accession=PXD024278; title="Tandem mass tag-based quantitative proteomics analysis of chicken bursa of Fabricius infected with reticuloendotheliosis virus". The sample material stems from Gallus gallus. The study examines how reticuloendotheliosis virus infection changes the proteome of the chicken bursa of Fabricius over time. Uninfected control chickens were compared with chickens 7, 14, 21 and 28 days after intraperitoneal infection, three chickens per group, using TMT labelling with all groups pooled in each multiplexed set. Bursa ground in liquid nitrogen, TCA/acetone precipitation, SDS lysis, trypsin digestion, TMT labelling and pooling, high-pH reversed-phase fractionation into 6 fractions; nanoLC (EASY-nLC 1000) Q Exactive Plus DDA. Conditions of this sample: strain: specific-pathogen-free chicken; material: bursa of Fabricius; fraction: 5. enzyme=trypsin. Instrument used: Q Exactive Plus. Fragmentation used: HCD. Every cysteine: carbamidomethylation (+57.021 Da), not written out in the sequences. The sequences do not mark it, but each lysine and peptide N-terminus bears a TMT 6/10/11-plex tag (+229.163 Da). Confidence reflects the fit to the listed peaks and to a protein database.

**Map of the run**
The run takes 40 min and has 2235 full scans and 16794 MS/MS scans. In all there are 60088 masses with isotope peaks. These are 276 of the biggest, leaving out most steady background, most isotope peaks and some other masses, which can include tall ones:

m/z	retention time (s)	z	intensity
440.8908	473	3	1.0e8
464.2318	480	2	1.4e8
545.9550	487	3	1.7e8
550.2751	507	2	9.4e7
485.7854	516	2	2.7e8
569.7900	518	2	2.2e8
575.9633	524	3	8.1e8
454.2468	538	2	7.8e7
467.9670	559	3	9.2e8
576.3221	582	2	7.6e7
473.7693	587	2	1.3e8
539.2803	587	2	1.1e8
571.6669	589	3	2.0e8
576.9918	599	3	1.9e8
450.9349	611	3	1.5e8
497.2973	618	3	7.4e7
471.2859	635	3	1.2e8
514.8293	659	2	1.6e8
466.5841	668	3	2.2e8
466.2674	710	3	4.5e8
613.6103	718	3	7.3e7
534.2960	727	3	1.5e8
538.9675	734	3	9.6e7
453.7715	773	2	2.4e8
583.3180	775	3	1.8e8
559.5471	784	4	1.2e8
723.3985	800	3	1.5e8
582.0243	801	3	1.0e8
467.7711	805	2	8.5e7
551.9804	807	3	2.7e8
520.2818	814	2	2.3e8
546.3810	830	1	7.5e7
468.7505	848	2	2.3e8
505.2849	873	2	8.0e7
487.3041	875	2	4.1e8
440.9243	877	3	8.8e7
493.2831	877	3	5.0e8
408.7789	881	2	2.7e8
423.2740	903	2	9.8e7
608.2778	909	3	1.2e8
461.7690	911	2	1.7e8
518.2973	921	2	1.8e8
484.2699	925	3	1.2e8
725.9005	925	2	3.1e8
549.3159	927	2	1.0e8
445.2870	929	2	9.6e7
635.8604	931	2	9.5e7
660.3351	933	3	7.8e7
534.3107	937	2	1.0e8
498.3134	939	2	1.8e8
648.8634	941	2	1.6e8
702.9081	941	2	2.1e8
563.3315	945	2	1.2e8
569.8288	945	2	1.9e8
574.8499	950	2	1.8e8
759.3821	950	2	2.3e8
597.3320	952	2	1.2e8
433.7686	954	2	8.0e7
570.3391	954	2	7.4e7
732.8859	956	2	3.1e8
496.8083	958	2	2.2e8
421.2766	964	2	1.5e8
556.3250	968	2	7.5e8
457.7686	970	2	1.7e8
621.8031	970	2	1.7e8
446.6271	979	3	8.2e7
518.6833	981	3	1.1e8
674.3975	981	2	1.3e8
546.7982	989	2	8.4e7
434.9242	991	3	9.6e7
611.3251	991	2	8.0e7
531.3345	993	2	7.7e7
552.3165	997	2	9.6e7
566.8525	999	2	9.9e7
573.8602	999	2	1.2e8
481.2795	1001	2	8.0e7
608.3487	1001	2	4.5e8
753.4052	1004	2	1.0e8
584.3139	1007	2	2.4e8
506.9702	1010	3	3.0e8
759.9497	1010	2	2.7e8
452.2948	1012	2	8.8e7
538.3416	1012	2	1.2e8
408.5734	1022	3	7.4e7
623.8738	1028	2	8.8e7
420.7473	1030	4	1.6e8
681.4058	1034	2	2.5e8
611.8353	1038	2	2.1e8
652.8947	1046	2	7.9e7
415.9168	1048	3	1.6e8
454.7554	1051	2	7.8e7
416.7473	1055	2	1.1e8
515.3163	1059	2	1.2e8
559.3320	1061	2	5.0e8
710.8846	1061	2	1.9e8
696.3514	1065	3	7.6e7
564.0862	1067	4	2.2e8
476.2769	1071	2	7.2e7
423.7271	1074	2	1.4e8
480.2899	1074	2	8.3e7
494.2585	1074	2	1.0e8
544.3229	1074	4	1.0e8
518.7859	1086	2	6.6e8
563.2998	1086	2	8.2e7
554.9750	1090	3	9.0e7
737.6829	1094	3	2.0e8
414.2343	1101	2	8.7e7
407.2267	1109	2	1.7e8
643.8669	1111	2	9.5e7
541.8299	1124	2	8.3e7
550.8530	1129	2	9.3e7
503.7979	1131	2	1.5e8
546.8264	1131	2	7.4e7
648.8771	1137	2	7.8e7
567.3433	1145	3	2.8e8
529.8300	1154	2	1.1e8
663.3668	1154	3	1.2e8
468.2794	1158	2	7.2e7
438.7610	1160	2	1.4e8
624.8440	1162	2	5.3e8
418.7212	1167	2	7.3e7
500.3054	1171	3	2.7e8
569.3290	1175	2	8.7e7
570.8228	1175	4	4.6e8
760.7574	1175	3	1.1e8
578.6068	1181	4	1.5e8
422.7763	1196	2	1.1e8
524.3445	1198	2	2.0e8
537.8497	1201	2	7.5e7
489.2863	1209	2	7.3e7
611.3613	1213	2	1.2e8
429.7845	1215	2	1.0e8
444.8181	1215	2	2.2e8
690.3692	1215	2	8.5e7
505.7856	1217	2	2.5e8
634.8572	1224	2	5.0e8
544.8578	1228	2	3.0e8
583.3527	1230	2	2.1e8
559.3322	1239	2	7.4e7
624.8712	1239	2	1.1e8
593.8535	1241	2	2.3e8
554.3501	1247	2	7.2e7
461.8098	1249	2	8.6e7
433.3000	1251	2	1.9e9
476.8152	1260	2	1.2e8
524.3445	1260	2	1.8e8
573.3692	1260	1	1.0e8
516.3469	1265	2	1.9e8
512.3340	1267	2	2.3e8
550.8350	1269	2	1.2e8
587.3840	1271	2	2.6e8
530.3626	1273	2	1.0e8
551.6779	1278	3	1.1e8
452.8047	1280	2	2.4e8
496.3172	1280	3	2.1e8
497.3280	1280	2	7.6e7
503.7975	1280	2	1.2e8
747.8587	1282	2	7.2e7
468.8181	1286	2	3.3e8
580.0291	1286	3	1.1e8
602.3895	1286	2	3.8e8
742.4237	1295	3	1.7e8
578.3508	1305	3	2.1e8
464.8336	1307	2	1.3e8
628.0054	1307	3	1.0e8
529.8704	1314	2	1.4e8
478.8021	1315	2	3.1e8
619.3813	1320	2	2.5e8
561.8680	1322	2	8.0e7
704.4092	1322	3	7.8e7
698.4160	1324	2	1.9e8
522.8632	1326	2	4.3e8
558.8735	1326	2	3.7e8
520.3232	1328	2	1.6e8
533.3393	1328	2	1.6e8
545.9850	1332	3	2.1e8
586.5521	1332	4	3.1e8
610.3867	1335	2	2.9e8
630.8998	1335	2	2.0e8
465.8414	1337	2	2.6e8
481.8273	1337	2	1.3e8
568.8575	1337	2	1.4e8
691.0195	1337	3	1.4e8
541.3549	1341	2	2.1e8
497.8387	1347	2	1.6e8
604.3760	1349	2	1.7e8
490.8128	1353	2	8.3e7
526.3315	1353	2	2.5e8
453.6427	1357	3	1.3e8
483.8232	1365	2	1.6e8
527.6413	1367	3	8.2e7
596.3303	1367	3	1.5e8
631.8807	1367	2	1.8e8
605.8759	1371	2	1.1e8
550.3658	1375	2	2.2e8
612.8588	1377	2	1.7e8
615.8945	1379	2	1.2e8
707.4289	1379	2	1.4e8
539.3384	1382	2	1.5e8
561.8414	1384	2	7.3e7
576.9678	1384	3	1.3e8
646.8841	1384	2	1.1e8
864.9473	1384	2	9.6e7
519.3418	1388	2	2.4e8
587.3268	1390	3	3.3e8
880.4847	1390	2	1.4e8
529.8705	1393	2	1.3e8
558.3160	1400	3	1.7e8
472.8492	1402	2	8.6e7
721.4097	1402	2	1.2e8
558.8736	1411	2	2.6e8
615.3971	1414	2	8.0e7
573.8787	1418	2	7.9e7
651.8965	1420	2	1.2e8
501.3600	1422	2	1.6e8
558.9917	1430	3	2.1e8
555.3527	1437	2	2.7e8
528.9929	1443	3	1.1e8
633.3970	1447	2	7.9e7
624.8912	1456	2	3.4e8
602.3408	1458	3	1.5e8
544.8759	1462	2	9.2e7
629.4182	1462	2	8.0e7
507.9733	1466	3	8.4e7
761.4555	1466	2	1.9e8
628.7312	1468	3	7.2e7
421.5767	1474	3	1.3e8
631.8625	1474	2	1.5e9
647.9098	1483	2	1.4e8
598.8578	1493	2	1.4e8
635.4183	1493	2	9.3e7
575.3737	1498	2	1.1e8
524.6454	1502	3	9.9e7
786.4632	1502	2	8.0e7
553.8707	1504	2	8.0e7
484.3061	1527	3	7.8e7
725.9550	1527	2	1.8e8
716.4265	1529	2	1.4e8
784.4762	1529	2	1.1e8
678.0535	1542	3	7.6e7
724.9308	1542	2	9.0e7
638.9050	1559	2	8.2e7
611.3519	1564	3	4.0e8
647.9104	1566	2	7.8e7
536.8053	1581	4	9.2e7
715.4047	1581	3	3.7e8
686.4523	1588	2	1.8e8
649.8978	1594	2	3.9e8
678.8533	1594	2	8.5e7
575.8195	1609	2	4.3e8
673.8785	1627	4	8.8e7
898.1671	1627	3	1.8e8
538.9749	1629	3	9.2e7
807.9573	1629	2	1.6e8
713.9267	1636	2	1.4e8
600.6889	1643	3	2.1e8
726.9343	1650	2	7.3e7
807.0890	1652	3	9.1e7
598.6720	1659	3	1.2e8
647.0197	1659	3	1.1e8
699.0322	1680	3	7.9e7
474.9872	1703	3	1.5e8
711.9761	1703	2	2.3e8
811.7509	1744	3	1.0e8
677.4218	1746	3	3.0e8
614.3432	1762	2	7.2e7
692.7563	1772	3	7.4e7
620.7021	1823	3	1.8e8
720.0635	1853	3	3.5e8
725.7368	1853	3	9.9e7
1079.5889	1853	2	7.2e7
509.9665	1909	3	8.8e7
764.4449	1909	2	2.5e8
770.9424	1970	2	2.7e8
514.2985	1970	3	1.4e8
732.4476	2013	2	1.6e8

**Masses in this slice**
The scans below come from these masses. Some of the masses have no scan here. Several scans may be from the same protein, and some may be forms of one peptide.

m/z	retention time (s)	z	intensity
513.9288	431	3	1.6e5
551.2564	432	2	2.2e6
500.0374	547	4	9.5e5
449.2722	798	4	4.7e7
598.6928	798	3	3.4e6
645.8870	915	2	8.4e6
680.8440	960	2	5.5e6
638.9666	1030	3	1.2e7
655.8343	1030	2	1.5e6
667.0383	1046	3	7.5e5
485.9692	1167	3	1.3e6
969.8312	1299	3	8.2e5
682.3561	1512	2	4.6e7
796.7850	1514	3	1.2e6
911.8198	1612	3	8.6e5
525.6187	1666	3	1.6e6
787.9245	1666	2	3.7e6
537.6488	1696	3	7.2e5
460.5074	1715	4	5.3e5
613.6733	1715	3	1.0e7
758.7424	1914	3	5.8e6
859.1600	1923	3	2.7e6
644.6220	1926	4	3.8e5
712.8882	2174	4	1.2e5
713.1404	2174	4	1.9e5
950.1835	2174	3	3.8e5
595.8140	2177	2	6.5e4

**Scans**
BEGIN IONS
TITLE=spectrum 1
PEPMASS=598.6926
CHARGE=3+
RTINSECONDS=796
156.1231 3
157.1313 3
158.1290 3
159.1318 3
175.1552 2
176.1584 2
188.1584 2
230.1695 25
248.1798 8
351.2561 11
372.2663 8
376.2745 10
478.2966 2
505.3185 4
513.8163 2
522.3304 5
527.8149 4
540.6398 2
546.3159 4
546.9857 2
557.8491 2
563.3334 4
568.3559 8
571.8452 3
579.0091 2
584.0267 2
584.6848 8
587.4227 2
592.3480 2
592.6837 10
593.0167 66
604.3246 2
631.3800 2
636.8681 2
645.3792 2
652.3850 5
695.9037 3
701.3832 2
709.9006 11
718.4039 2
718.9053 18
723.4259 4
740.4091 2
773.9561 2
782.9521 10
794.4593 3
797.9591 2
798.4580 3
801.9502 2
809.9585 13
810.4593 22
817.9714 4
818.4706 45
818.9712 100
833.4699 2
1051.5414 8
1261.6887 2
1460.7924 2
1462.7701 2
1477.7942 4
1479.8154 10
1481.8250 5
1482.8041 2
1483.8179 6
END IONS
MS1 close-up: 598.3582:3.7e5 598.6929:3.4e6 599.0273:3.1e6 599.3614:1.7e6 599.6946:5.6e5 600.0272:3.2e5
Leading candidate: KRPCAAFEK
Reliability: near certain
Protein: Cytochrome b-c1 complex subunit 1, mitochondrial (UQCRC1, A0A8V1A3B4)
Fragment annotation:
- tag ion, 230.1695
- b2^2+, 372.2663
- y1, 376.2745
- y2, 505.3185
- b5-17^2+, 527.8149
- b6-17^2+, 563.3334
- b6^2+, 571.8452
- b1, 587.4227
- p-18^3+, 592.6837
- p-17^3+, 593.0167
- y8^2+, 604.3246
- b7-17^2+, 636.8681
- b7^2+, 645.3792
- y3, 652.3850
- b8-17^2+, 701.3832
- b8^2+, 709.9006
- y4, 723.4259
- y5, 794.4593
- y7, 1051.5414

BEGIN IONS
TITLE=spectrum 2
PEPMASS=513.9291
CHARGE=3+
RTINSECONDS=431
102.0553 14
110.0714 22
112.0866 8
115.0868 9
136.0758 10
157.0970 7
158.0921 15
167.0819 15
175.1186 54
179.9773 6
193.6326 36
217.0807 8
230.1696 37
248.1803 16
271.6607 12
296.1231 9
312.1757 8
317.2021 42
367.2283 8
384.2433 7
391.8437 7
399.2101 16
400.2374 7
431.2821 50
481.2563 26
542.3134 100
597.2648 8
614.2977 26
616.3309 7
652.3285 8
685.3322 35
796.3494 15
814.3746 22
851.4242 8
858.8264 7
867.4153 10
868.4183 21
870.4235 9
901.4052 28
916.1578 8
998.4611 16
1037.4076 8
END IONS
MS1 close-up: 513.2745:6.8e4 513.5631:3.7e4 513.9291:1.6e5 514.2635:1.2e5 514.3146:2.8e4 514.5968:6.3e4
Leading candidate: SPQPSEATNSHR
Reliability: near certain
Protein: Coiled-coil domain containing 50 (CCDC50, A0A8V0YN26)
Fragment annotation:
- E immonium, 102.0553
- H immonium, 110.0714
- R-17 immonium, 112.0866
- y1-17, 158.0921
- y1, 175.1186
- internal-SE, 217.0807
- tag ion, 230.1696
- y2, 312.1757
- b1, 317.2021
- y3, 399.2101
- b3, 542.3134
- y5-17, 597.2648
- y5, 614.2977
- y6, 685.3322
- y7, 814.3746
- y8, 901.4052
- y9, 998.4611

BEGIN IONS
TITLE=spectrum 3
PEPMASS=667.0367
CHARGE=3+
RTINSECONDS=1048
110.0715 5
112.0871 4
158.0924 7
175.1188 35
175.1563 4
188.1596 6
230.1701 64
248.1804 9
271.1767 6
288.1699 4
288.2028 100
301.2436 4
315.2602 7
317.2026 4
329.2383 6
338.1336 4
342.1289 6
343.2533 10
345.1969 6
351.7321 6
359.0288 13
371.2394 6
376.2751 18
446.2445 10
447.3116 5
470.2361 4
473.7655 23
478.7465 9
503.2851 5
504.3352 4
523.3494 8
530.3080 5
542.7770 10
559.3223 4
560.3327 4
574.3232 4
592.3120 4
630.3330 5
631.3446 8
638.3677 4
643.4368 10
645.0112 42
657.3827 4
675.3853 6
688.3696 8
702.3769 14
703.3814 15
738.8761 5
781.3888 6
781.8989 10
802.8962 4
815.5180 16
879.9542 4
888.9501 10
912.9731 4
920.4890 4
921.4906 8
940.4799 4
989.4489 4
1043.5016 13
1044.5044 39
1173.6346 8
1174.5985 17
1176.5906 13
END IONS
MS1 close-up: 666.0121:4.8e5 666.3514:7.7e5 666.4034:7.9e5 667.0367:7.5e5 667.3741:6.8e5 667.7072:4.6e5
Leading candidate: KN[Deamidated]EDISSQDFK
Reliability: toss-up
Protein: Synemin (Q90662), if the peptide is right
Fragment annotation:
- tag ion, 230.1701
- b2^2+, 351.7321
- y1, 376.2751
- b4^2+, 473.7655
- y2, 523.3494
- b5^2+, 530.3080
- y3, 638.3677
- b9^2+, 738.8761
- y6, 940.4799

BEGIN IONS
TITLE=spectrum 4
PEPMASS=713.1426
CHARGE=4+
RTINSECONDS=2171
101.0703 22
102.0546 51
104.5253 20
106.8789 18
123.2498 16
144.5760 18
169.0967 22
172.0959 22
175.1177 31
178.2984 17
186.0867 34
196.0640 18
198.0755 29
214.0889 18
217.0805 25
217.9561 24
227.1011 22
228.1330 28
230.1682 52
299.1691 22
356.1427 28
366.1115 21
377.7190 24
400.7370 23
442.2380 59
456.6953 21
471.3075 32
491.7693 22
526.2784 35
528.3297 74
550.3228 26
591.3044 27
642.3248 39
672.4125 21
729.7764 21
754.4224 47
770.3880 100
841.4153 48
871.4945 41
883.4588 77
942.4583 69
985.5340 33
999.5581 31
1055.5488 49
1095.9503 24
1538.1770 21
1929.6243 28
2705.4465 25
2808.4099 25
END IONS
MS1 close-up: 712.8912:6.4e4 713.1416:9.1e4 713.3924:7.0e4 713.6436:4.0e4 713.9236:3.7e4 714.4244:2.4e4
Leading candidate: AGLGPEEVSEVVLGQVLTAGAGQNPAR via the M+1 peak
Reliability: very likely
Protein: Acetyl-CoA acetyltransferase 2 (ACAT2, A0A8V0XH76)
Fragment annotation:
- Q immonium, 101.0703
- E immonium, 102.0546
- y1, 175.1177
- internal-GAG, 186.0867
- internal-GLG, 228.1330
- tag ion, 230.1682
- internal-LGQ, 299.1691
- internal-PEE, 356.1427
- b3, 471.3075
- b4, 528.3297
- y6, 642.3248
- b6, 754.4224
- y8, 770.3880
- y9, 841.4153
- b7, 883.4588
- y10, 942.4583
- y11, 1055.5488

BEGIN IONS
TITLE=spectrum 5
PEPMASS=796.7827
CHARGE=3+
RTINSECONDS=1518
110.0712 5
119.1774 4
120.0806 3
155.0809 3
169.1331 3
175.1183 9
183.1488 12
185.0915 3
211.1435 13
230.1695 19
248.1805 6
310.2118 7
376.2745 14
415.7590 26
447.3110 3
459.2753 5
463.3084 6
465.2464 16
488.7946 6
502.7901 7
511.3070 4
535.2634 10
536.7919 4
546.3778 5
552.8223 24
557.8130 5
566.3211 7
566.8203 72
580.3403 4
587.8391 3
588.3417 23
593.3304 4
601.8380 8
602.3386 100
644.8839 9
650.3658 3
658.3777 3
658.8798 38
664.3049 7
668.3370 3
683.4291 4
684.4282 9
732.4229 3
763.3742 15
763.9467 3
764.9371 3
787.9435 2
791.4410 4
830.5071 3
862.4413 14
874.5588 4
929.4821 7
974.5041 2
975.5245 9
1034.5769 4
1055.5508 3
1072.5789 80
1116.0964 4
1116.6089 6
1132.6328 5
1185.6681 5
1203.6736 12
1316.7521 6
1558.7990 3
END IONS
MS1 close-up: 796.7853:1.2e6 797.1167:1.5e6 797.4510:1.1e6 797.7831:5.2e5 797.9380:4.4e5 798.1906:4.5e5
Leading candidate: KQDSSQAIPLVVESCIR
Reliability: near certain
Protein: SLIT-ROBO Rho GTPase-activating protein 2 (SRGAP2, A0A8V1ACI3)
Fragment annotation:
- y1, 175.1183
- internal-IP-28, 183.1488
- internal-IP, 211.1435
- tag ion, 230.1695
- internal-PLV, 310.2118
- b3^2+, 415.7590
- b4^2+, 459.2753
- b5^2+, 502.7901
- y4, 535.2634
- y9^2+, 536.7919
- b6-18^2+, 557.8130
- b6^2+, 566.8203
- y10^2+, 593.3304
- b7^2+, 602.3386
- b8-17^2+, 650.3658
- b8^2+, 658.8798
- y5, 664.3049
- y6, 763.3742
- b10^2+, 763.9467
- b3, 830.5071
- y7, 862.4413
- y8, 975.5245
- y9-17, 1055.5508
- y9, 1072.5789
- b6, 1132.6328
- y10, 1185.6681
- b7, 1203.6736
- b8, 1316.7521

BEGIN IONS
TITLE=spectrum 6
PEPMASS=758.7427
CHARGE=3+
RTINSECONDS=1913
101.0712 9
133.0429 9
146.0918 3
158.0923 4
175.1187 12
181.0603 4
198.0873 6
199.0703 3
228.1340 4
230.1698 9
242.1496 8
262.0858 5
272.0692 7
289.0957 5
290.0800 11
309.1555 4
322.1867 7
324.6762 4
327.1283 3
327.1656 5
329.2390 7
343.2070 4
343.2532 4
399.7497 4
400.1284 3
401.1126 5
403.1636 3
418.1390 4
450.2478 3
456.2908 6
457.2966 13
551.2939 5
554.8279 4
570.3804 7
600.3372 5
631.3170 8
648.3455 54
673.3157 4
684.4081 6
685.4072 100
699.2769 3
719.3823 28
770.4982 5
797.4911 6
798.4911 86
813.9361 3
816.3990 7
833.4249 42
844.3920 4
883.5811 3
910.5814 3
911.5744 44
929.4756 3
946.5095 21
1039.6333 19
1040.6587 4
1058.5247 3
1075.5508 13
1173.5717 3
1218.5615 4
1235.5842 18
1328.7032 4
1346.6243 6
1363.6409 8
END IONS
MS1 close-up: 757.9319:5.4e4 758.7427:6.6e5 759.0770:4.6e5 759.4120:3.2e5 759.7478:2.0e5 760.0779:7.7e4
Leading candidate: VQLDIIQCELNAPTQFR
Reliability: near certain
Protein: 54 kDa nucleoporin (NUP54, F1NZ34)
Fragment annotation:
- Q immonium, 101.0712
- C(cam) immonium, 133.0429
- y1-17, 158.0923
- y1, 175.1187
- internal-LN, 228.1340
- tag ion, 230.1698
- internal-QL, 242.1496
- internal-CE-28, 262.0858
- internal-CE-18, 272.0692
- internal-QC, 289.0957
- internal-CE, 290.0800
- internal-PTQ-18, 309.1555
- y2, 322.1867
- y5^2+, 324.6762
- internal-PTQ, 327.1656
- b1, 329.2390
- internal-QCE-18, 400.1284
- internal-CEL, 403.1636
- internal-QCE, 418.1390
- y3, 450.2478
- b2, 457.2966
- y4, 551.2939
- b3, 570.3804
- y5-17, 631.3170
- y5, 648.3455
- y11-18^2+, 673.3157
- b4, 685.4072
- y6, 719.3823
- a5, 770.4982
- b5, 798.4911
- y7-17, 816.3990
- y7, 833.4249
- a6, 883.5811
- b6, 911.5744
- y8-17, 929.4756
- y8, 946.5095
- b7, 1039.6333
- y9-17, 1058.5247
- y9, 1075.5508
- y10-17, 1218.5615
- y10, 1235.5842
- b9, 1328.7032
- y11-17, 1346.6243
- y11, 1363.6409

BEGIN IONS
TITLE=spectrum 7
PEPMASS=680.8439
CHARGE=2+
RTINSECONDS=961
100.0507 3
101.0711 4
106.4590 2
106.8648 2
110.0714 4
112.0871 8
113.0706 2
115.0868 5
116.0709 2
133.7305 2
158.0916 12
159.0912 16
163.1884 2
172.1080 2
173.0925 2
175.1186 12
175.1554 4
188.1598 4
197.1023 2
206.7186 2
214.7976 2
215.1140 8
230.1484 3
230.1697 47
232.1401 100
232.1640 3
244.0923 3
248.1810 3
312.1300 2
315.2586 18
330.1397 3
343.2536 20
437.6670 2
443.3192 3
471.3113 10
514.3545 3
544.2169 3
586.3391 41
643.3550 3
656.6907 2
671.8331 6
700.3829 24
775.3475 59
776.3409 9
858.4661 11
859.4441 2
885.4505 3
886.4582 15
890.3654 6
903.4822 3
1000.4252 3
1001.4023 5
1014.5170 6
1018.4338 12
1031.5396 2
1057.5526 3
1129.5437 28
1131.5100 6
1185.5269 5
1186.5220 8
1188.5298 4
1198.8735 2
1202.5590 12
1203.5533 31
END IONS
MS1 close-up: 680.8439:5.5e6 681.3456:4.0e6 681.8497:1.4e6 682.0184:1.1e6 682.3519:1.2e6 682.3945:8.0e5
Leading candidate: no reliable match

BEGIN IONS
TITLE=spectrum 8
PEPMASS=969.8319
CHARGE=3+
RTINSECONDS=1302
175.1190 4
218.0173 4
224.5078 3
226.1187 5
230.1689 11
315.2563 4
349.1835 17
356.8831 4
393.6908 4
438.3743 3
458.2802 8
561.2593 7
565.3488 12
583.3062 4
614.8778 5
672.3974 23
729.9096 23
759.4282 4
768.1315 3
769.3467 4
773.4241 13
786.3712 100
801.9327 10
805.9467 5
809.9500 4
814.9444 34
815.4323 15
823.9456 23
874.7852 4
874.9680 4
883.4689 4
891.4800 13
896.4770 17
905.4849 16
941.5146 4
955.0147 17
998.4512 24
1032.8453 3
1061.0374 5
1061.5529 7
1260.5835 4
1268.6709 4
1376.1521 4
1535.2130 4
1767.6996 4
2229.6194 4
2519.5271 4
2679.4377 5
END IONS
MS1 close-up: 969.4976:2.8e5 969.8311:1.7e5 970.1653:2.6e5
Leading candidate: IDKVQSVDDSTYVPDPQPDSSR via the M+1 peak
Reliability: near certain
Protein: Sad1 and UNC84 domain containing 1 (SUN1, A0A8V0ZH50)
Fragment annotation:
- y1, 175.1190
- internal-PQ, 226.1187
- tag ion, 230.1689
- a1, 315.2563
- y3, 349.1835
- y7^2+, 393.6908
- b2, 458.2802
- y5, 561.2593
- b6^2+, 565.3488
- b7^2+, 614.8778
- b8^2+, 672.3974
- b9^2+, 729.9096
- y7-17, 769.3467
- b10^2+, 773.4241
- y7, 786.3712
- b11-18^2+, 814.9444
- b11-17^2+, 815.4323
- b11^2+, 823.9456
- b12-18^2+, 896.4770
- b12^2+, 905.4849
- b13^2+, 955.0147
- y9, 998.4512
- y11, 1260.5835

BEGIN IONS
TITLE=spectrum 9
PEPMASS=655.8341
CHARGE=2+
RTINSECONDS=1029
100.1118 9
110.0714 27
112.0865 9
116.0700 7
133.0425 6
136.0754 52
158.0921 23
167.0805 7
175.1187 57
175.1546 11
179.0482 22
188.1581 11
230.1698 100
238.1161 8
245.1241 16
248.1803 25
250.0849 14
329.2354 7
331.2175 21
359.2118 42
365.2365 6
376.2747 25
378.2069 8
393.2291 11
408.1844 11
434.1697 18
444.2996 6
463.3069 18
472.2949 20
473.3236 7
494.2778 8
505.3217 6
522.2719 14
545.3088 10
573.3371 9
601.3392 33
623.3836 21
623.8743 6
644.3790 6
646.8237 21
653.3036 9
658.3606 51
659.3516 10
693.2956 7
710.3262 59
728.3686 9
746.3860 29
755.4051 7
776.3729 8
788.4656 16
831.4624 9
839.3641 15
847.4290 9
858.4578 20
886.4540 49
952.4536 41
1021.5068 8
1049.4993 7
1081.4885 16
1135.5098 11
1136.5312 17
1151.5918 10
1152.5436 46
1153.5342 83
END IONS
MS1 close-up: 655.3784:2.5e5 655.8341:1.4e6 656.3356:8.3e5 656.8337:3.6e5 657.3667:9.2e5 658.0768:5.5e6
Leading candidate: ELEGPMYSR
Reliability: near certain
Protein: SLIT-ROBO Rho GTPase-activating protein 2 (SRGAP2, A0A8V1ACI3)
Fragment annotation:
- R-17 immonium, 112.0865
- Y immonium, 136.0754
- y1-17, 158.0921
- y1, 175.1187
- tag ion, 230.1698
- y2-17, 245.1241
- a1, 331.2175
- b1, 359.2118
- y3-17, 408.1844
- a2, 444.2996
- b2, 472.2949
- a3, 573.3371
- b3, 601.3392
- p-18^2+, 646.8237
- y5, 653.3036
- b4, 658.3606
- y6-17, 693.2956
- y6, 710.3262
- b5, 755.4051
- y7, 839.3641
- a6, 858.4578
- b6, 886.4540
- y8, 952.4536
- b7, 1049.4993
- b8, 1136.5312

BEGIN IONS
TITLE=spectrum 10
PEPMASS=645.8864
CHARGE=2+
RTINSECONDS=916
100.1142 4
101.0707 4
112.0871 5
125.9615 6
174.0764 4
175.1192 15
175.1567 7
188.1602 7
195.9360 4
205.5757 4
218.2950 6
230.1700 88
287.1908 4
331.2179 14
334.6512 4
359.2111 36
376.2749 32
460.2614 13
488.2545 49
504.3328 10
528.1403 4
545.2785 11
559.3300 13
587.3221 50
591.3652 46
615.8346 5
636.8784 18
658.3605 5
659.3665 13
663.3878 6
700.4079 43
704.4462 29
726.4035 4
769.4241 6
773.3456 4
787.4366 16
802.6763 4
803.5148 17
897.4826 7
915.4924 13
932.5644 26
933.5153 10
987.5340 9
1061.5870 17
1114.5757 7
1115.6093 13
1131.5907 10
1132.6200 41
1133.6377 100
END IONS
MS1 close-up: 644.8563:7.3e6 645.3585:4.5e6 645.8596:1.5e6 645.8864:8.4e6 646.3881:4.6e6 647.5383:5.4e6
Leading candidate: EEVISQK
Reliability: near certain
Protein: Synemin (Q90662)
Fragment annotation:
- Q immonium, 101.0707
- tag ion, 230.1700
- a1, 331.2179
- b1, 359.2111
- y1, 376.2749
- a2, 460.2614
- b2, 488.2545
- y2, 504.3328
- a3, 559.3300
- b3, 587.3221
- y3, 591.3652
- p-18^2+, 636.8784
- b4, 700.4079
- y4, 704.4462
- b5-18, 769.4241
- b5, 787.4366
- y5, 803.5148
- b6-18, 897.4826
- b6, 915.4924
- y6, 932.5644

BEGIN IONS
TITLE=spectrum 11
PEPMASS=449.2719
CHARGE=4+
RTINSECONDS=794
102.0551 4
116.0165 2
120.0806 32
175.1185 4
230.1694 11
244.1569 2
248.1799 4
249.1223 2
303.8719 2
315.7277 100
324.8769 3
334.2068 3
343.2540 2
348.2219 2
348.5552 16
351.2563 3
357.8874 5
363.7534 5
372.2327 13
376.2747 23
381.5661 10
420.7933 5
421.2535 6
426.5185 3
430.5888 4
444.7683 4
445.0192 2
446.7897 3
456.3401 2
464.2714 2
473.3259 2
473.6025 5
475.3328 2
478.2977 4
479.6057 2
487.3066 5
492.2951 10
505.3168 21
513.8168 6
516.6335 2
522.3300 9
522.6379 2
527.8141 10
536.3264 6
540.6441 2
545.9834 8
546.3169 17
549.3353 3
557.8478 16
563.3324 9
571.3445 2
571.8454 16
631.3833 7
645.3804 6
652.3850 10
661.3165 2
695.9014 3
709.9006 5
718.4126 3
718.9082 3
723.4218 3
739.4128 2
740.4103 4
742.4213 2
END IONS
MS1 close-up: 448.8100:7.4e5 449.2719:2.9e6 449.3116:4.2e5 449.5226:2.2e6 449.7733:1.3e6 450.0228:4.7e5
The same neutral mass as scan 1, at another charge and at about the same time. Recurring here: scan 1's b6^2+, b7^2+, b8^2+, y1, y2, y3 and y4.
Leading candidate: KRPCAAFEK
Reliability: near certain
Protein: Cytochrome b-c1 complex subunit 1, mitochondrial (UQCRC1, A0A8V1A3B4)
Fragment annotation:
- E immonium, 102.0551
- F immonium, 120.0806
- tag ion, 230.1694
- y2-18^2+, 244.1569
- b4^3+, 334.2068
- b5^3+, 357.8874
- b2-17^2+, 363.7534
- y1, 376.2747
- b6^3+, 381.5661
- b3^2+, 420.7933
- b7^3+, 430.5888
- p-18^4+, 444.7683
- p-17^4+, 445.0192
- b8^3+, 473.6025
- y2-18, 487.3066
- b4-17^2+, 492.2951
- y2, 505.3168
- b5-17^2+, 527.8141
- b5^2+, 536.3264
- b6-17^2+, 563.3324
- b6^2+, 571.8454
- b7^2+, 645.3804
- y3, 652.3850
- b8^2+, 709.9006
- y4, 723.4218

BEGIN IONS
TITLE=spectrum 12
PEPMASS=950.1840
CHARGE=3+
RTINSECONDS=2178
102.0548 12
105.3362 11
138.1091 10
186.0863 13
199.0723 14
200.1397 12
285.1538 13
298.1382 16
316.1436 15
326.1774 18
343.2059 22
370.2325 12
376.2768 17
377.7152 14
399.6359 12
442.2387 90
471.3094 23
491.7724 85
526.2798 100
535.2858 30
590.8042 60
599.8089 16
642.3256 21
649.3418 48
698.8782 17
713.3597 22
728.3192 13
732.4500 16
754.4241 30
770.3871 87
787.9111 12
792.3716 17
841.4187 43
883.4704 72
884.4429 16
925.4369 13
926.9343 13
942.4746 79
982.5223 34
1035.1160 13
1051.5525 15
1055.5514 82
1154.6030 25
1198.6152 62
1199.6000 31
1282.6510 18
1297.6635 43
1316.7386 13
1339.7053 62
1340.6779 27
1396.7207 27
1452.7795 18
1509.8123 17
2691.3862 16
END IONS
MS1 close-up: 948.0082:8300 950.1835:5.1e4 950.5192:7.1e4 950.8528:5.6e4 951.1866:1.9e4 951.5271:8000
Leading candidate: AGLGPEEVSEVVLGQVLTAGAGQNPAR
Reliability: near certain
Protein: Acetyl-CoA acetyltransferase 2 (ACAT2, A0A8V0XH76)
Fragment annotation:
- E immonium, 102.0548
- internal-GQ, 186.0863
- internal-GQV, 285.1538
- y3-17, 326.1774
- y3, 343.2059
- b3, 471.3094
- y6, 642.3256
- y7, 713.3597
- b6, 754.4241
- y8, 770.3871
- y9, 841.4187
- b7, 883.4704
- y10-17, 925.4369
- y10, 942.4746
- b8, 982.5223
- b9-18, 1051.5525
- y11, 1055.5514
- y12, 1154.6030
- b10, 1198.6152
- y13, 1282.6510
- b11, 1297.6635
- y14, 1339.7053
- b12, 1396.7207
- y15, 1452.7795
- b13, 1509.8123

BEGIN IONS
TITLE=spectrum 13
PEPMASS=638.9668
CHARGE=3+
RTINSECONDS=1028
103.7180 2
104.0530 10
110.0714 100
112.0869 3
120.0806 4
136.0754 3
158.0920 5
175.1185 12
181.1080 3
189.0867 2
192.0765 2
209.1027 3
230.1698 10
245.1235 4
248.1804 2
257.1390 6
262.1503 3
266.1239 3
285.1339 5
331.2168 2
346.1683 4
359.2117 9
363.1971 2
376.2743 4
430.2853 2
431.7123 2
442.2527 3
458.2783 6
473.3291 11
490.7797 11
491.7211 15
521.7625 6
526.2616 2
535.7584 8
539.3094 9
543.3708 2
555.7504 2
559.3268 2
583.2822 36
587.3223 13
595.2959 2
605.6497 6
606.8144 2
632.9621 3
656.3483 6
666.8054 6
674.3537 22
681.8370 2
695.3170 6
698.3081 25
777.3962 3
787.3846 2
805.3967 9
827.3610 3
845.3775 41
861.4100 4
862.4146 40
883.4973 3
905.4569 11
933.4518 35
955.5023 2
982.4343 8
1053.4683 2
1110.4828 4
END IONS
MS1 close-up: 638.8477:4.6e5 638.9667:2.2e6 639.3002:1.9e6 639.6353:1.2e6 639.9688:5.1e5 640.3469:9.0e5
Leading candidate: EVESMGAHFN[Deamidated]GYTSR
Reliability: near certain
Protein: Cytochrome b-c1 complex subunit 1, mitochondrial (UQCRC1, A0A8V1A3B4)
Fragment annotation:
- M immonium, 104.0530
- H immonium, 110.0714
- R-17 immonium, 112.0869
- F immonium, 120.0806
- Y immonium, 136.0754
- y1-17, 158.0920
- y1, 175.1185
- internal-AH-28, 181.1080
- internal-TS, 189.0867
- internal-AH, 209.1027
- tag ion, 230.1698
- y2-17, 245.1235
- internal-HF-28, 257.1390
- y2, 262.1503
- internal-GAH, 266.1239
- internal-HF, 285.1339
- a1, 331.2168
- y3-17, 346.1683
- b1, 359.2117
- y3, 363.1971
- a2, 430.2853
- b2, 458.2783
- y8^2+, 491.7211
- y4, 526.2616
- b8^2+, 535.7584
- y10^2+, 555.7504
- a3, 559.3268
- y5, 583.2822
- b3, 587.3223
- p-18^3+, 632.9621
- b4-18, 656.3483
- b10^2+, 666.8054
- b4, 674.3537
- b11^2+, 695.3170
- y6, 698.3081
- a5, 777.3962
- b5-18, 787.3846
- b5, 805.3967
- y7, 845.3775
- b6, 862.4146
- a7, 905.4569
- b7, 933.4518
- y8, 982.4343
- y9, 1053.4683
- y10, 1110.4828

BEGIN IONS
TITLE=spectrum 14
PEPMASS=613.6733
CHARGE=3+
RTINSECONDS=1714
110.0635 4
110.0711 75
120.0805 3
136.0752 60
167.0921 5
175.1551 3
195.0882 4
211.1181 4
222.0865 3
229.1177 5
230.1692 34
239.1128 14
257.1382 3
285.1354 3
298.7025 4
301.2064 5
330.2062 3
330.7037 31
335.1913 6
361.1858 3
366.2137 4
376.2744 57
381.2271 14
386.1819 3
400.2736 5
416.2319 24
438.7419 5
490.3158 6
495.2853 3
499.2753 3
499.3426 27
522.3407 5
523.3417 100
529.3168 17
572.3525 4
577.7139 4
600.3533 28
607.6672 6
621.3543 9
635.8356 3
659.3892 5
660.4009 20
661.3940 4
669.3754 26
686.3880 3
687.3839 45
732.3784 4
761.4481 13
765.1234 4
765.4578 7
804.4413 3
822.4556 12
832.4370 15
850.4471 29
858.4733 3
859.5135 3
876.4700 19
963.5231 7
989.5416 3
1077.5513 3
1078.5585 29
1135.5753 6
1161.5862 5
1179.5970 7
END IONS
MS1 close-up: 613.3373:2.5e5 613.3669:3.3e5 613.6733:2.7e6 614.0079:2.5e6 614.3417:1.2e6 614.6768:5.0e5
Leading candidate: ADLASYIDTHFK
Reliability: near certain
Protein: Cytochrome b-c1 complex subunit 1, mitochondrial (UQCRC1, A0A8V1A3B4)
Fragment annotation:
- H immonium, 110.0711
- F immonium, 120.0805
- Y immonium, 136.0752
- internal-TH-28, 211.1181
- internal-DL, 229.1177
- tag ion, 230.1692
- internal-TH, 239.1128
- internal-HF-28, 257.1382
- internal-HF, 285.1354
- b1, 301.2064
- y3^2+, 330.7037
- y1, 376.2744
- y4^2+, 381.2271
- internal-THF, 386.1819
- b2, 416.2319
- y5^2+, 438.7419
- y6^2+, 495.2853
- y2, 523.3417
- b3, 529.3168
- b4, 600.3533
- p-18^3+, 607.6672
- a5, 659.3892
- y3, 660.4009
- b5-18, 669.3754
- b5, 687.3839
- y4, 761.4481
- a6, 822.4556
- b6-18, 832.4370
- b6, 850.4471
- y5, 876.4700
- b7, 963.5231
- b8, 1078.5585
- b9-18, 1161.5862
- b9, 1179.5970

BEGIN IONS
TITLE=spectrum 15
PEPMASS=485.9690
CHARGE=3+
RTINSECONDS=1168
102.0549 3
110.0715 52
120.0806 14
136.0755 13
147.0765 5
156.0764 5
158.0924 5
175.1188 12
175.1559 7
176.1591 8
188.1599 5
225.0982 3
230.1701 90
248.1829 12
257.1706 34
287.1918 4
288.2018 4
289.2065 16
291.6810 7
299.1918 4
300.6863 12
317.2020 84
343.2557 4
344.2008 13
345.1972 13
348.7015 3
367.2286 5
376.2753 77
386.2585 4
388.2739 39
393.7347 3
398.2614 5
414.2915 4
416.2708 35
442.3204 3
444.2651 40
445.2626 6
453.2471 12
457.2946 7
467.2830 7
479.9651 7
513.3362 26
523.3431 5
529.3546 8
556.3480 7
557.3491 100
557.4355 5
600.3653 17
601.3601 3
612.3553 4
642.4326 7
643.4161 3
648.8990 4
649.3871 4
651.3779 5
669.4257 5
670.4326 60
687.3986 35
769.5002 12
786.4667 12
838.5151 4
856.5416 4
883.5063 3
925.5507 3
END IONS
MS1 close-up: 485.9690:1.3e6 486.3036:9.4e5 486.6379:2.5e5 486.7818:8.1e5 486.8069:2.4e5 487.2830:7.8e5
Leading candidate: DVLIVSSHK
Reliability: near certain
Protein: RRM domain-containing protein (A0A8V0Z6I0)
Fragment annotation:
- H immonium, 110.0715
- internal-SH, 225.0982
- tag ion, 230.1701
- y2^2+, 257.1706
- y3-18^2+, 291.6810
- y3^2+, 300.6863
- a1, 317.2020
- y4^2+, 344.2008
- b1, 345.1972
- y1, 376.2753
- y5^2+, 393.7347
- a2, 416.2708
- b2, 444.2651
- p-18^3+, 479.9651
- y2, 513.3362
- a3, 529.3546
- b3, 557.3491
- y3, 600.3653
- b4, 670.4326
- y4, 687.3986
- b5, 769.5002
- y5, 786.4667
- b6-18, 838.5151
- b7-18, 925.5507

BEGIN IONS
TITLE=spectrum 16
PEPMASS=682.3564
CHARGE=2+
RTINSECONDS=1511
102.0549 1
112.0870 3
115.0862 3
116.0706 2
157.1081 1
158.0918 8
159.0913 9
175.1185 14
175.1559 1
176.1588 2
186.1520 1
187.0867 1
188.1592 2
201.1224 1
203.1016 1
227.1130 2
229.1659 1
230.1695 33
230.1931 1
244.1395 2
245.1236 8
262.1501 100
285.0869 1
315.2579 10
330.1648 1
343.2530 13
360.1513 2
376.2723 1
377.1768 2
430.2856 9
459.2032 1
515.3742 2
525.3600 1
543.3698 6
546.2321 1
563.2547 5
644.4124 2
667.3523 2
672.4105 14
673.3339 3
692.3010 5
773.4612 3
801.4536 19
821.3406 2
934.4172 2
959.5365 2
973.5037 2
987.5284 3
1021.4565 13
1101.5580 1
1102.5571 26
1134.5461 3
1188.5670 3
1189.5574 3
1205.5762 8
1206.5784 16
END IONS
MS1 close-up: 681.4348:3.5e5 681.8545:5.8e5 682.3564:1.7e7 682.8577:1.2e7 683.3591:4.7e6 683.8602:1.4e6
Leading candidate: ISLEEWDSR
Reliability: near certain
Protein: Cytochrome b-c1 complex subunit 1, mitochondrial (UQCRC1, A0A8V1A3B4)
Fragment annotation:
- E immonium, 102.0549
- R-17 immonium, 112.0870
- y1-18, 157.1081
- y1-17, 158.0918
- W immonium, 159.0913
- y1, 175.1185
- internal-SL, 201.1224
- tag ion, 230.1695
- y2-18, 244.1395
- y2-17, 245.1236
- y2, 262.1501
- a1, 315.2579
- internal-SLE, 330.1648
- b1, 343.2530
- y3-17, 360.1513
- y3, 377.1768
- b2, 430.2856
- y7-17^2+, 459.2032
- a3, 515.3742
- b3-18, 525.3600
- b3, 543.3698
- y4-17, 546.2321
- y4, 563.2547
- a4, 644.4124
- b4, 672.4105
- y5, 692.3010
- a5, 773.4612
- b5, 801.4536
- y6, 821.3406
- y7, 934.4172
- a6, 959.5365
- b6, 987.5284
- y8, 1021.4565
- b7, 1102.5571

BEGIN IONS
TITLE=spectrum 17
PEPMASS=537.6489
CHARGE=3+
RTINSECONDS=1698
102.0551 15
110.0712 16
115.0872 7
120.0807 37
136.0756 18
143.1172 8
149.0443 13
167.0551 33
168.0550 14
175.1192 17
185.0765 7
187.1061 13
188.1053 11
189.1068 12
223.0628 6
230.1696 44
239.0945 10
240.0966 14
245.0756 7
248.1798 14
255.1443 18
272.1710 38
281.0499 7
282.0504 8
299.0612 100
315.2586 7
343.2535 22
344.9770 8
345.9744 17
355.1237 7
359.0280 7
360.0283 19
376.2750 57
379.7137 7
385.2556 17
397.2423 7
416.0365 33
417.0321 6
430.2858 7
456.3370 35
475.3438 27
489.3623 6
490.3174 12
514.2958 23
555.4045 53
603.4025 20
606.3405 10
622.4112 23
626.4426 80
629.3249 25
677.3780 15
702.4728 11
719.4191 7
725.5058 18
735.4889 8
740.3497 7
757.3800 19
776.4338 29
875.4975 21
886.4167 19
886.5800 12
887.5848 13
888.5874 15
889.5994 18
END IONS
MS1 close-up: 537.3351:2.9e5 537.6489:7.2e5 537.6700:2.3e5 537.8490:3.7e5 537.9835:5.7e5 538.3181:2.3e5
Leading candidate: LIVAVEQDEIPR
Reliability: near certain
Protein: L-2-hydroxyglutarate dehydrogenase, mitochondrial (L2HGDH, A0A8V0ZGL8)
Fragment annotation:
- E immonium, 102.0551
- y1, 175.1192
- tag ion, 230.1696
- y2-17, 255.1443
- y2, 272.1710
- a1, 315.2586
- b1, 343.2535
- y3, 385.2556
- b2, 456.3370
- y4, 514.2958
- b3, 555.4045
- b4, 626.4426
- y5, 629.3249
- b5, 725.5058
- y6-17, 740.3497
- y6, 757.3800
- y7, 886.4167

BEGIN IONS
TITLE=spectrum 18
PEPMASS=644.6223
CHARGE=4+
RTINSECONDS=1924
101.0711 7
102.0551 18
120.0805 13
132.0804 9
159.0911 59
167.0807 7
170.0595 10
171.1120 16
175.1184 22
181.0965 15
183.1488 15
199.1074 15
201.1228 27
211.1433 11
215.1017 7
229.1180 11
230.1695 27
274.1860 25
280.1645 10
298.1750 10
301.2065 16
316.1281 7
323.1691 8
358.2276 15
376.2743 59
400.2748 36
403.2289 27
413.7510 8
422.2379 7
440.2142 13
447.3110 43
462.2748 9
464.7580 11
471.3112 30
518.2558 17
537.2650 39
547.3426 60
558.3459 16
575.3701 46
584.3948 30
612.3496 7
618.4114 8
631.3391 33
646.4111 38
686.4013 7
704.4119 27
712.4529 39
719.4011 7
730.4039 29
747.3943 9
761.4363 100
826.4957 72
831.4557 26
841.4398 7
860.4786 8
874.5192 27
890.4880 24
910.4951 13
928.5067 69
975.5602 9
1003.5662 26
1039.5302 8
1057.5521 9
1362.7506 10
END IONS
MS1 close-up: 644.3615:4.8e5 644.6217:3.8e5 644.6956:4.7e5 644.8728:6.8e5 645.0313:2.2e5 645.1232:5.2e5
Leading candidate: QLLQNPPAGVDPIIWEQAK
Reliability: near certain
Protein: 54 kDa nucleoporin (NUP54, F1NZ34)
Fragment annotation:
- Q immonium, 101.0711
- E immonium, 102.0551
- W immonium, 159.0911
- tag ion, 230.1695
- internal-PPAG, 323.1691
- b1, 358.2276
- y1, 376.2743
- internal-PPAGV, 422.2379
- internal-PAGVD, 440.2142
- y2, 447.3110
- b2, 471.3112
- internal-PPAGVD, 537.2650
- y3-17, 558.3459
- y3, 575.3701
- b3, 584.3948
- y4-18, 686.4013
- y4, 704.4119
- b4, 712.4529
- b5, 826.4957
- y5, 890.4880
- y6, 1003.5662
- b11, 1362.7506

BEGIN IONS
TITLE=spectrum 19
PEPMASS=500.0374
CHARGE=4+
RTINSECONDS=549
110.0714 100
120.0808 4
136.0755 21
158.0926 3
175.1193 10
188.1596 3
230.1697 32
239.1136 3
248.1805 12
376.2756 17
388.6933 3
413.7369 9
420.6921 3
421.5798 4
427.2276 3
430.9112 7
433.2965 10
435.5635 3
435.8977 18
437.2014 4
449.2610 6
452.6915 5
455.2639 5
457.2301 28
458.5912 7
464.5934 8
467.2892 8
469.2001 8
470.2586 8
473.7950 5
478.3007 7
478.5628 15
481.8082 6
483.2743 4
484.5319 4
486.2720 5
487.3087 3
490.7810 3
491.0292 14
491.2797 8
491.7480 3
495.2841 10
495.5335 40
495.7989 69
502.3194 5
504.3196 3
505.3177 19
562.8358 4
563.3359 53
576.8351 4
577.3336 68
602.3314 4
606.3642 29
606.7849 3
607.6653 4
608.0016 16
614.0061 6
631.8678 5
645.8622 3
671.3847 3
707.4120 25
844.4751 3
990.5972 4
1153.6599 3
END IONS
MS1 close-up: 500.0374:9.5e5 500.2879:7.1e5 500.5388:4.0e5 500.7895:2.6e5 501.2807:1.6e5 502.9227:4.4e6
Leading candidate: KTGSTGYHTTEK
Reliability: near certain
Protein: Synemin (Q90662)
Fragment annotation:
- H immonium, 110.0714
- Y immonium, 136.0755
- tag ion, 230.1697
- internal-HT, 239.1136
- y1, 376.2756
- y5-18^2+, 413.7369
- b8^3+, 430.9112
- b9^3+, 464.5934
- b5^2+, 467.2892
- internal-HTTE, 469.2001
- y2-18, 487.3087
- p-18^4+, 495.5335
- b6^2+, 495.7989
- y2, 505.3177
- b7^2+, 577.3336
- y3, 606.3642
- b8^2+, 645.8622
- y4, 707.4120
- y5, 844.4751
- b6, 990.5972
- b7, 1153.6599

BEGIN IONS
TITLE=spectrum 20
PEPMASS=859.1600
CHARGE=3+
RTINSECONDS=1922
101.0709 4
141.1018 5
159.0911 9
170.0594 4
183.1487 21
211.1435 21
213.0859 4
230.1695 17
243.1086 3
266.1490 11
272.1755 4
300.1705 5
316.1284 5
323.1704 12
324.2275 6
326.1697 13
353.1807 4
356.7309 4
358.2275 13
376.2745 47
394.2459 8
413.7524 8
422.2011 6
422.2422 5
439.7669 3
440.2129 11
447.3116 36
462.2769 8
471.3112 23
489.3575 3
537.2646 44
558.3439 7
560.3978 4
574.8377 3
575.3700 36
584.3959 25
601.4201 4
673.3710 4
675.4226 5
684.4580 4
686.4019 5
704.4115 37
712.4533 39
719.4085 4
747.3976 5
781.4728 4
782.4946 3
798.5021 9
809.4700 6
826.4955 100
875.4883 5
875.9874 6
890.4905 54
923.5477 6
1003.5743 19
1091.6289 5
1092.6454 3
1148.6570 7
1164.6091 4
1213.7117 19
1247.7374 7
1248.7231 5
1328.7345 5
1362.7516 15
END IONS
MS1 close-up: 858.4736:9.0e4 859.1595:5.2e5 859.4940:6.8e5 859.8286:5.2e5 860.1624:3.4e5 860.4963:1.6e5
The same neutral mass as scan 18, in a different charge state and at about the same time. Shared peaks include that scan's b5, b11, y1, y2, y3, y4, y5 and y6.
Leading candidate: QLLQNPPAGVDPIIWEQAK
Reliability: near certain
Protein: 54 kDa nucleoporin (NUP54, F1NZ34)
Fragment annotation:
- Q immonium, 101.0709
- W immonium, 159.0911
- internal-PI-28, 183.1487
- internal-PI, 211.1435
- internal-DP, 213.0859
- tag ion, 230.1695
- internal-QN, 243.1086
- internal-PPA, 266.1490
- internal-IW-28, 272.1755
- internal-IW, 300.1705
- internal-WE, 316.1284
- internal-PPAG, 323.1704
- internal-PII, 324.2275
- internal-DPI, 326.1697
- b1, 358.2275
- y1, 376.2745
- internal-PAGVD, 440.2129
- y2, 447.3116
- b2, 471.3112
- internal-PPAGVD, 537.2646
- y3-17, 558.3439
- y3, 575.3700
- b3, 584.3959
- a4, 684.4580
- y4-18, 686.4019
- y4, 704.4115
- b4, 712.4533
- a5, 798.5021
- b5-17, 809.4700
- b5, 826.4955
- y14^2+, 875.4883
- y14^2+ iso1, 875.9874
- y5, 890.4905
- b6, 923.5477
- y6, 1003.5743
- b8, 1091.6289
- b9, 1148.6570
- y8, 1213.7117
- b10, 1247.7374
- y9, 1328.7345
- b11, 1362.7516

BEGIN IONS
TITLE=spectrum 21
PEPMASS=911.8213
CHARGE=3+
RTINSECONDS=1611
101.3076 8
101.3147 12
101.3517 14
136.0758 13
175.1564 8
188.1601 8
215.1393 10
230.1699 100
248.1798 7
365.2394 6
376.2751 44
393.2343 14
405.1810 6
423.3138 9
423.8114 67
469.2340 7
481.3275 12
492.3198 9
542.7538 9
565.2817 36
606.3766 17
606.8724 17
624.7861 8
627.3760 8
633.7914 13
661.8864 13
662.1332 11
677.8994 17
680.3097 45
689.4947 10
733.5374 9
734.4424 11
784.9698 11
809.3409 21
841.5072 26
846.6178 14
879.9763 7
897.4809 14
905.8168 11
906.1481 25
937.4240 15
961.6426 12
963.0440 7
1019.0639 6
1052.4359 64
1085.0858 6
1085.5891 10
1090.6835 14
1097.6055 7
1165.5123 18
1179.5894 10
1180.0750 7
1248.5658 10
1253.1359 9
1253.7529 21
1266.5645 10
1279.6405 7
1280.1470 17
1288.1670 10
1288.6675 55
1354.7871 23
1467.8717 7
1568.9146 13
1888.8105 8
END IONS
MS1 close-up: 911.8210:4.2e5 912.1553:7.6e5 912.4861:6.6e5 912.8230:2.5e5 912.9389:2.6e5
Leading candidate: YGDDEQDITLTYEDLKK
Reliability: near certain
Protein: Synemin (Q90662)
Fragment annotation:
- Y immonium, 136.0758
- internal-IT, 215.1393
- tag ion, 230.1699
- a1, 365.2394
- y1, 376.2751
- b1, 393.2343
- y3^2+, 423.8114
- y4^2+, 481.3275
- b3, 565.2817
- y6^2+, 627.3760
- y7^2+, 677.8994
- b4, 680.3097
- y2, 733.5374
- y8^2+, 734.4424
- y9^2+, 784.9698
- b5, 809.3409
- y10^2+, 841.5072
- y3, 846.6178
- p-18^3+, 905.8168
- p-17^3+, 906.1481
- b6, 937.4240
- y4, 961.6426
- y12^2+, 963.0440
- y13-17^2+, 1019.0639
- b7, 1052.4359
- y14^2+, 1085.0858
- y14^2+ iso1, 1085.5891
- y5, 1090.6835
- b8, 1165.5123
- b16^2+, 1179.5894
- b9-18, 1248.5658
- y6, 1253.7529
- b9, 1266.5645
- y7, 1354.7871
- y8, 1467.8717
- y9, 1568.9146

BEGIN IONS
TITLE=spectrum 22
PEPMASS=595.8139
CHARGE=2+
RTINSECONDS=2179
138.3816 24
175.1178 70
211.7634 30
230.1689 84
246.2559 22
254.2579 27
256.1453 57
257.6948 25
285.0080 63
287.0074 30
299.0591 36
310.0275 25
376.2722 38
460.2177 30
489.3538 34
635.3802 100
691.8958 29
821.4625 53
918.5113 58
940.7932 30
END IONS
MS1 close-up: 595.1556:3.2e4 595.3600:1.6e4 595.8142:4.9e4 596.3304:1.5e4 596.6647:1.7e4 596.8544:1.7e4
Leading candidate: not identified

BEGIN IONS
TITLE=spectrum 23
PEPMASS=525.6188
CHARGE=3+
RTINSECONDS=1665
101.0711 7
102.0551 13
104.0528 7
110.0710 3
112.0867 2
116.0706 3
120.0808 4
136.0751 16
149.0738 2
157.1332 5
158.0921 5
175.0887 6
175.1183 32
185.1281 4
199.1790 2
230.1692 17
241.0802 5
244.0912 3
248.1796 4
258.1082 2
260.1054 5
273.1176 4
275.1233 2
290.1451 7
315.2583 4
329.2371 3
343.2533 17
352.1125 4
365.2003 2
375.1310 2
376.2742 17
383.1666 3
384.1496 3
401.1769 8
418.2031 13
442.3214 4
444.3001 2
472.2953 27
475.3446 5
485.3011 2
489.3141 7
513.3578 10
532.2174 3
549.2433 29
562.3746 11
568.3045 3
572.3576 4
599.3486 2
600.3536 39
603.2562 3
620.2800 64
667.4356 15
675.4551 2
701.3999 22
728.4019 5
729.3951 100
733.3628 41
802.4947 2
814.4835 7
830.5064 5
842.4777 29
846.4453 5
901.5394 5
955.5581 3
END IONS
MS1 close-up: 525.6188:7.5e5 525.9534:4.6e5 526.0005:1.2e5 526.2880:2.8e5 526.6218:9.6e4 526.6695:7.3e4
Leading candidate: LEQELLAMQDR
Reliability: near certain
Protein: Synemin (Q90662)
Fragment annotation:
- Q immonium, 101.0711
- E immonium, 102.0551
- M immonium, 104.0528
- R-17 immonium, 112.0867
- internal-LA-28, 157.1332
- y1-17, 158.0921
- y1, 175.1183
- internal-LA, 185.1281
- tag ion, 230.1692
- internal-QD, 244.0912
- internal-EQ, 258.1082
- internal-MQ, 260.1054
- y2-17, 273.1176
- y4^2+, 275.1233
- y2, 290.1451
- a1, 315.2583
- b1, 343.2533
- internal-MQD, 375.1310
- y3-17, 401.1769
- y3, 418.2031
- a2, 444.3001
- b2, 472.2953
- y4-17, 532.2174
- y4, 549.2433
- a3, 572.3576
- b3, 600.3536
- y5-17, 603.2562
- y5, 620.2800
- a4, 701.3999
- b4, 729.3951
- y6, 733.3628
- a5, 814.4835
- b5, 842.4777
- y7, 846.4453
- b6, 955.5581

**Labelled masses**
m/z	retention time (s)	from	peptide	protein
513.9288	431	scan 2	SPQPSEATNSHR	CCDC50
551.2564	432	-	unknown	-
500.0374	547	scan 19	KTGSTGYHTTEK	Synemin (Q90662)
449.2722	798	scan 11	KRPCAAFEK	UQCRC1
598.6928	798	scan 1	KRPCAAFEK	UQCRC1
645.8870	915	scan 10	EEVISQK	Synemin (Q90662)
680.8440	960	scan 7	unknown	-
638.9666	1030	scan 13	EVESMGAHFN[Deamidated]GYTSR	UQCRC1
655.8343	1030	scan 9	ELEGPMYSR	SRGAP2
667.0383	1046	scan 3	KN[Deamidated]EDISSQDFK (uncertain)	Synemin (Q90662), if the peptide is right
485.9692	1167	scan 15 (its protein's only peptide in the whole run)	DVLIVSSHK	RRM domain-containing protein (A0A8V0Z6I0) (rests on one peptide)
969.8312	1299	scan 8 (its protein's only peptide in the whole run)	IDKVQSVDDSTYVPDPQPDSSR via the M+1 peak	SUN1 (rests on one peptide)
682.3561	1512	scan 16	ISLEEWDSR	UQCRC1
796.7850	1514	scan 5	KQDSSQAIPLVVESCIR	SRGAP2
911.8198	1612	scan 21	YGDDEQDITLTYEDLKK	Synemin (Q90662)
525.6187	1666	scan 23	LEQELLAMQDR	Synemin (Q90662)
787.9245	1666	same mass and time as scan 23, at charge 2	LEQELLAMQDR	Synemin (Q90662)
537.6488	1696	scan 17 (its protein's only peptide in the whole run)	LIVAVEQDEIPR	L2HGDH (rests on one peptide)
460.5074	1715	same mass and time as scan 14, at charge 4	ADLASYIDTHFK	UQCRC1
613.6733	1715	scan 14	ADLASYIDTHFK	UQCRC1
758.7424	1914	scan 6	VQLDIIQCELNAPTQFR	NUP54
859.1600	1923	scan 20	QLLQNPPAGVDPIIWEQAK	NUP54
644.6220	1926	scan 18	QLLQNPPAGVDPIIWEQAK	NUP54
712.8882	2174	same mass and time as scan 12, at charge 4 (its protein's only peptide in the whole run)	AGLGPEEVSEVVLGQVLTAGAGQNPAR	ACAT2 (rests on one peptide)
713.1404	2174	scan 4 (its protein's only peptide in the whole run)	AGLGPEEVSEVVLGQVLTAGAGQNPAR via the M+1 peak	ACAT2 (rests on one peptide)
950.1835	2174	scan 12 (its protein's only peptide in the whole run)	AGLGPEEVSEVVLGQVLTAGAGQNPAR	ACAT2 (rests on one peptide)
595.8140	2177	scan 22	unknown	-

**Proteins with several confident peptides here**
- Scans 1, 11, 13, 14 and 16: 4 peptides of Cytochrome b-c1 complex subunit 1, mitochondrial (UQCRC1, A0A8V1A3B4). These scans cover residues 130-153, 241-252 and 451-459 of its 507 residues.
- Scans 5 and 9: 2 peptides of SLIT-ROBO Rho GTPase-activating protein 2 (SRGAP2, A0A8V1ACI3). These scans cover residues 499-515 and 686-694 of its 1074 residues.
- Scans 6, 18 and 20: 2 peptides of 54 kDa nucleoporin (NUP54, F1NZ34). These scans cover residues 345-363 and 462-478 of its 557 residues.
- Scans 10, 19, 21 and 23: 4 peptides of Synemin (Q90662). These scans cover residues 243-253, 583-589, 842-858 and 1129-1140 of its 1604 residues. Scan 3 may belong here too.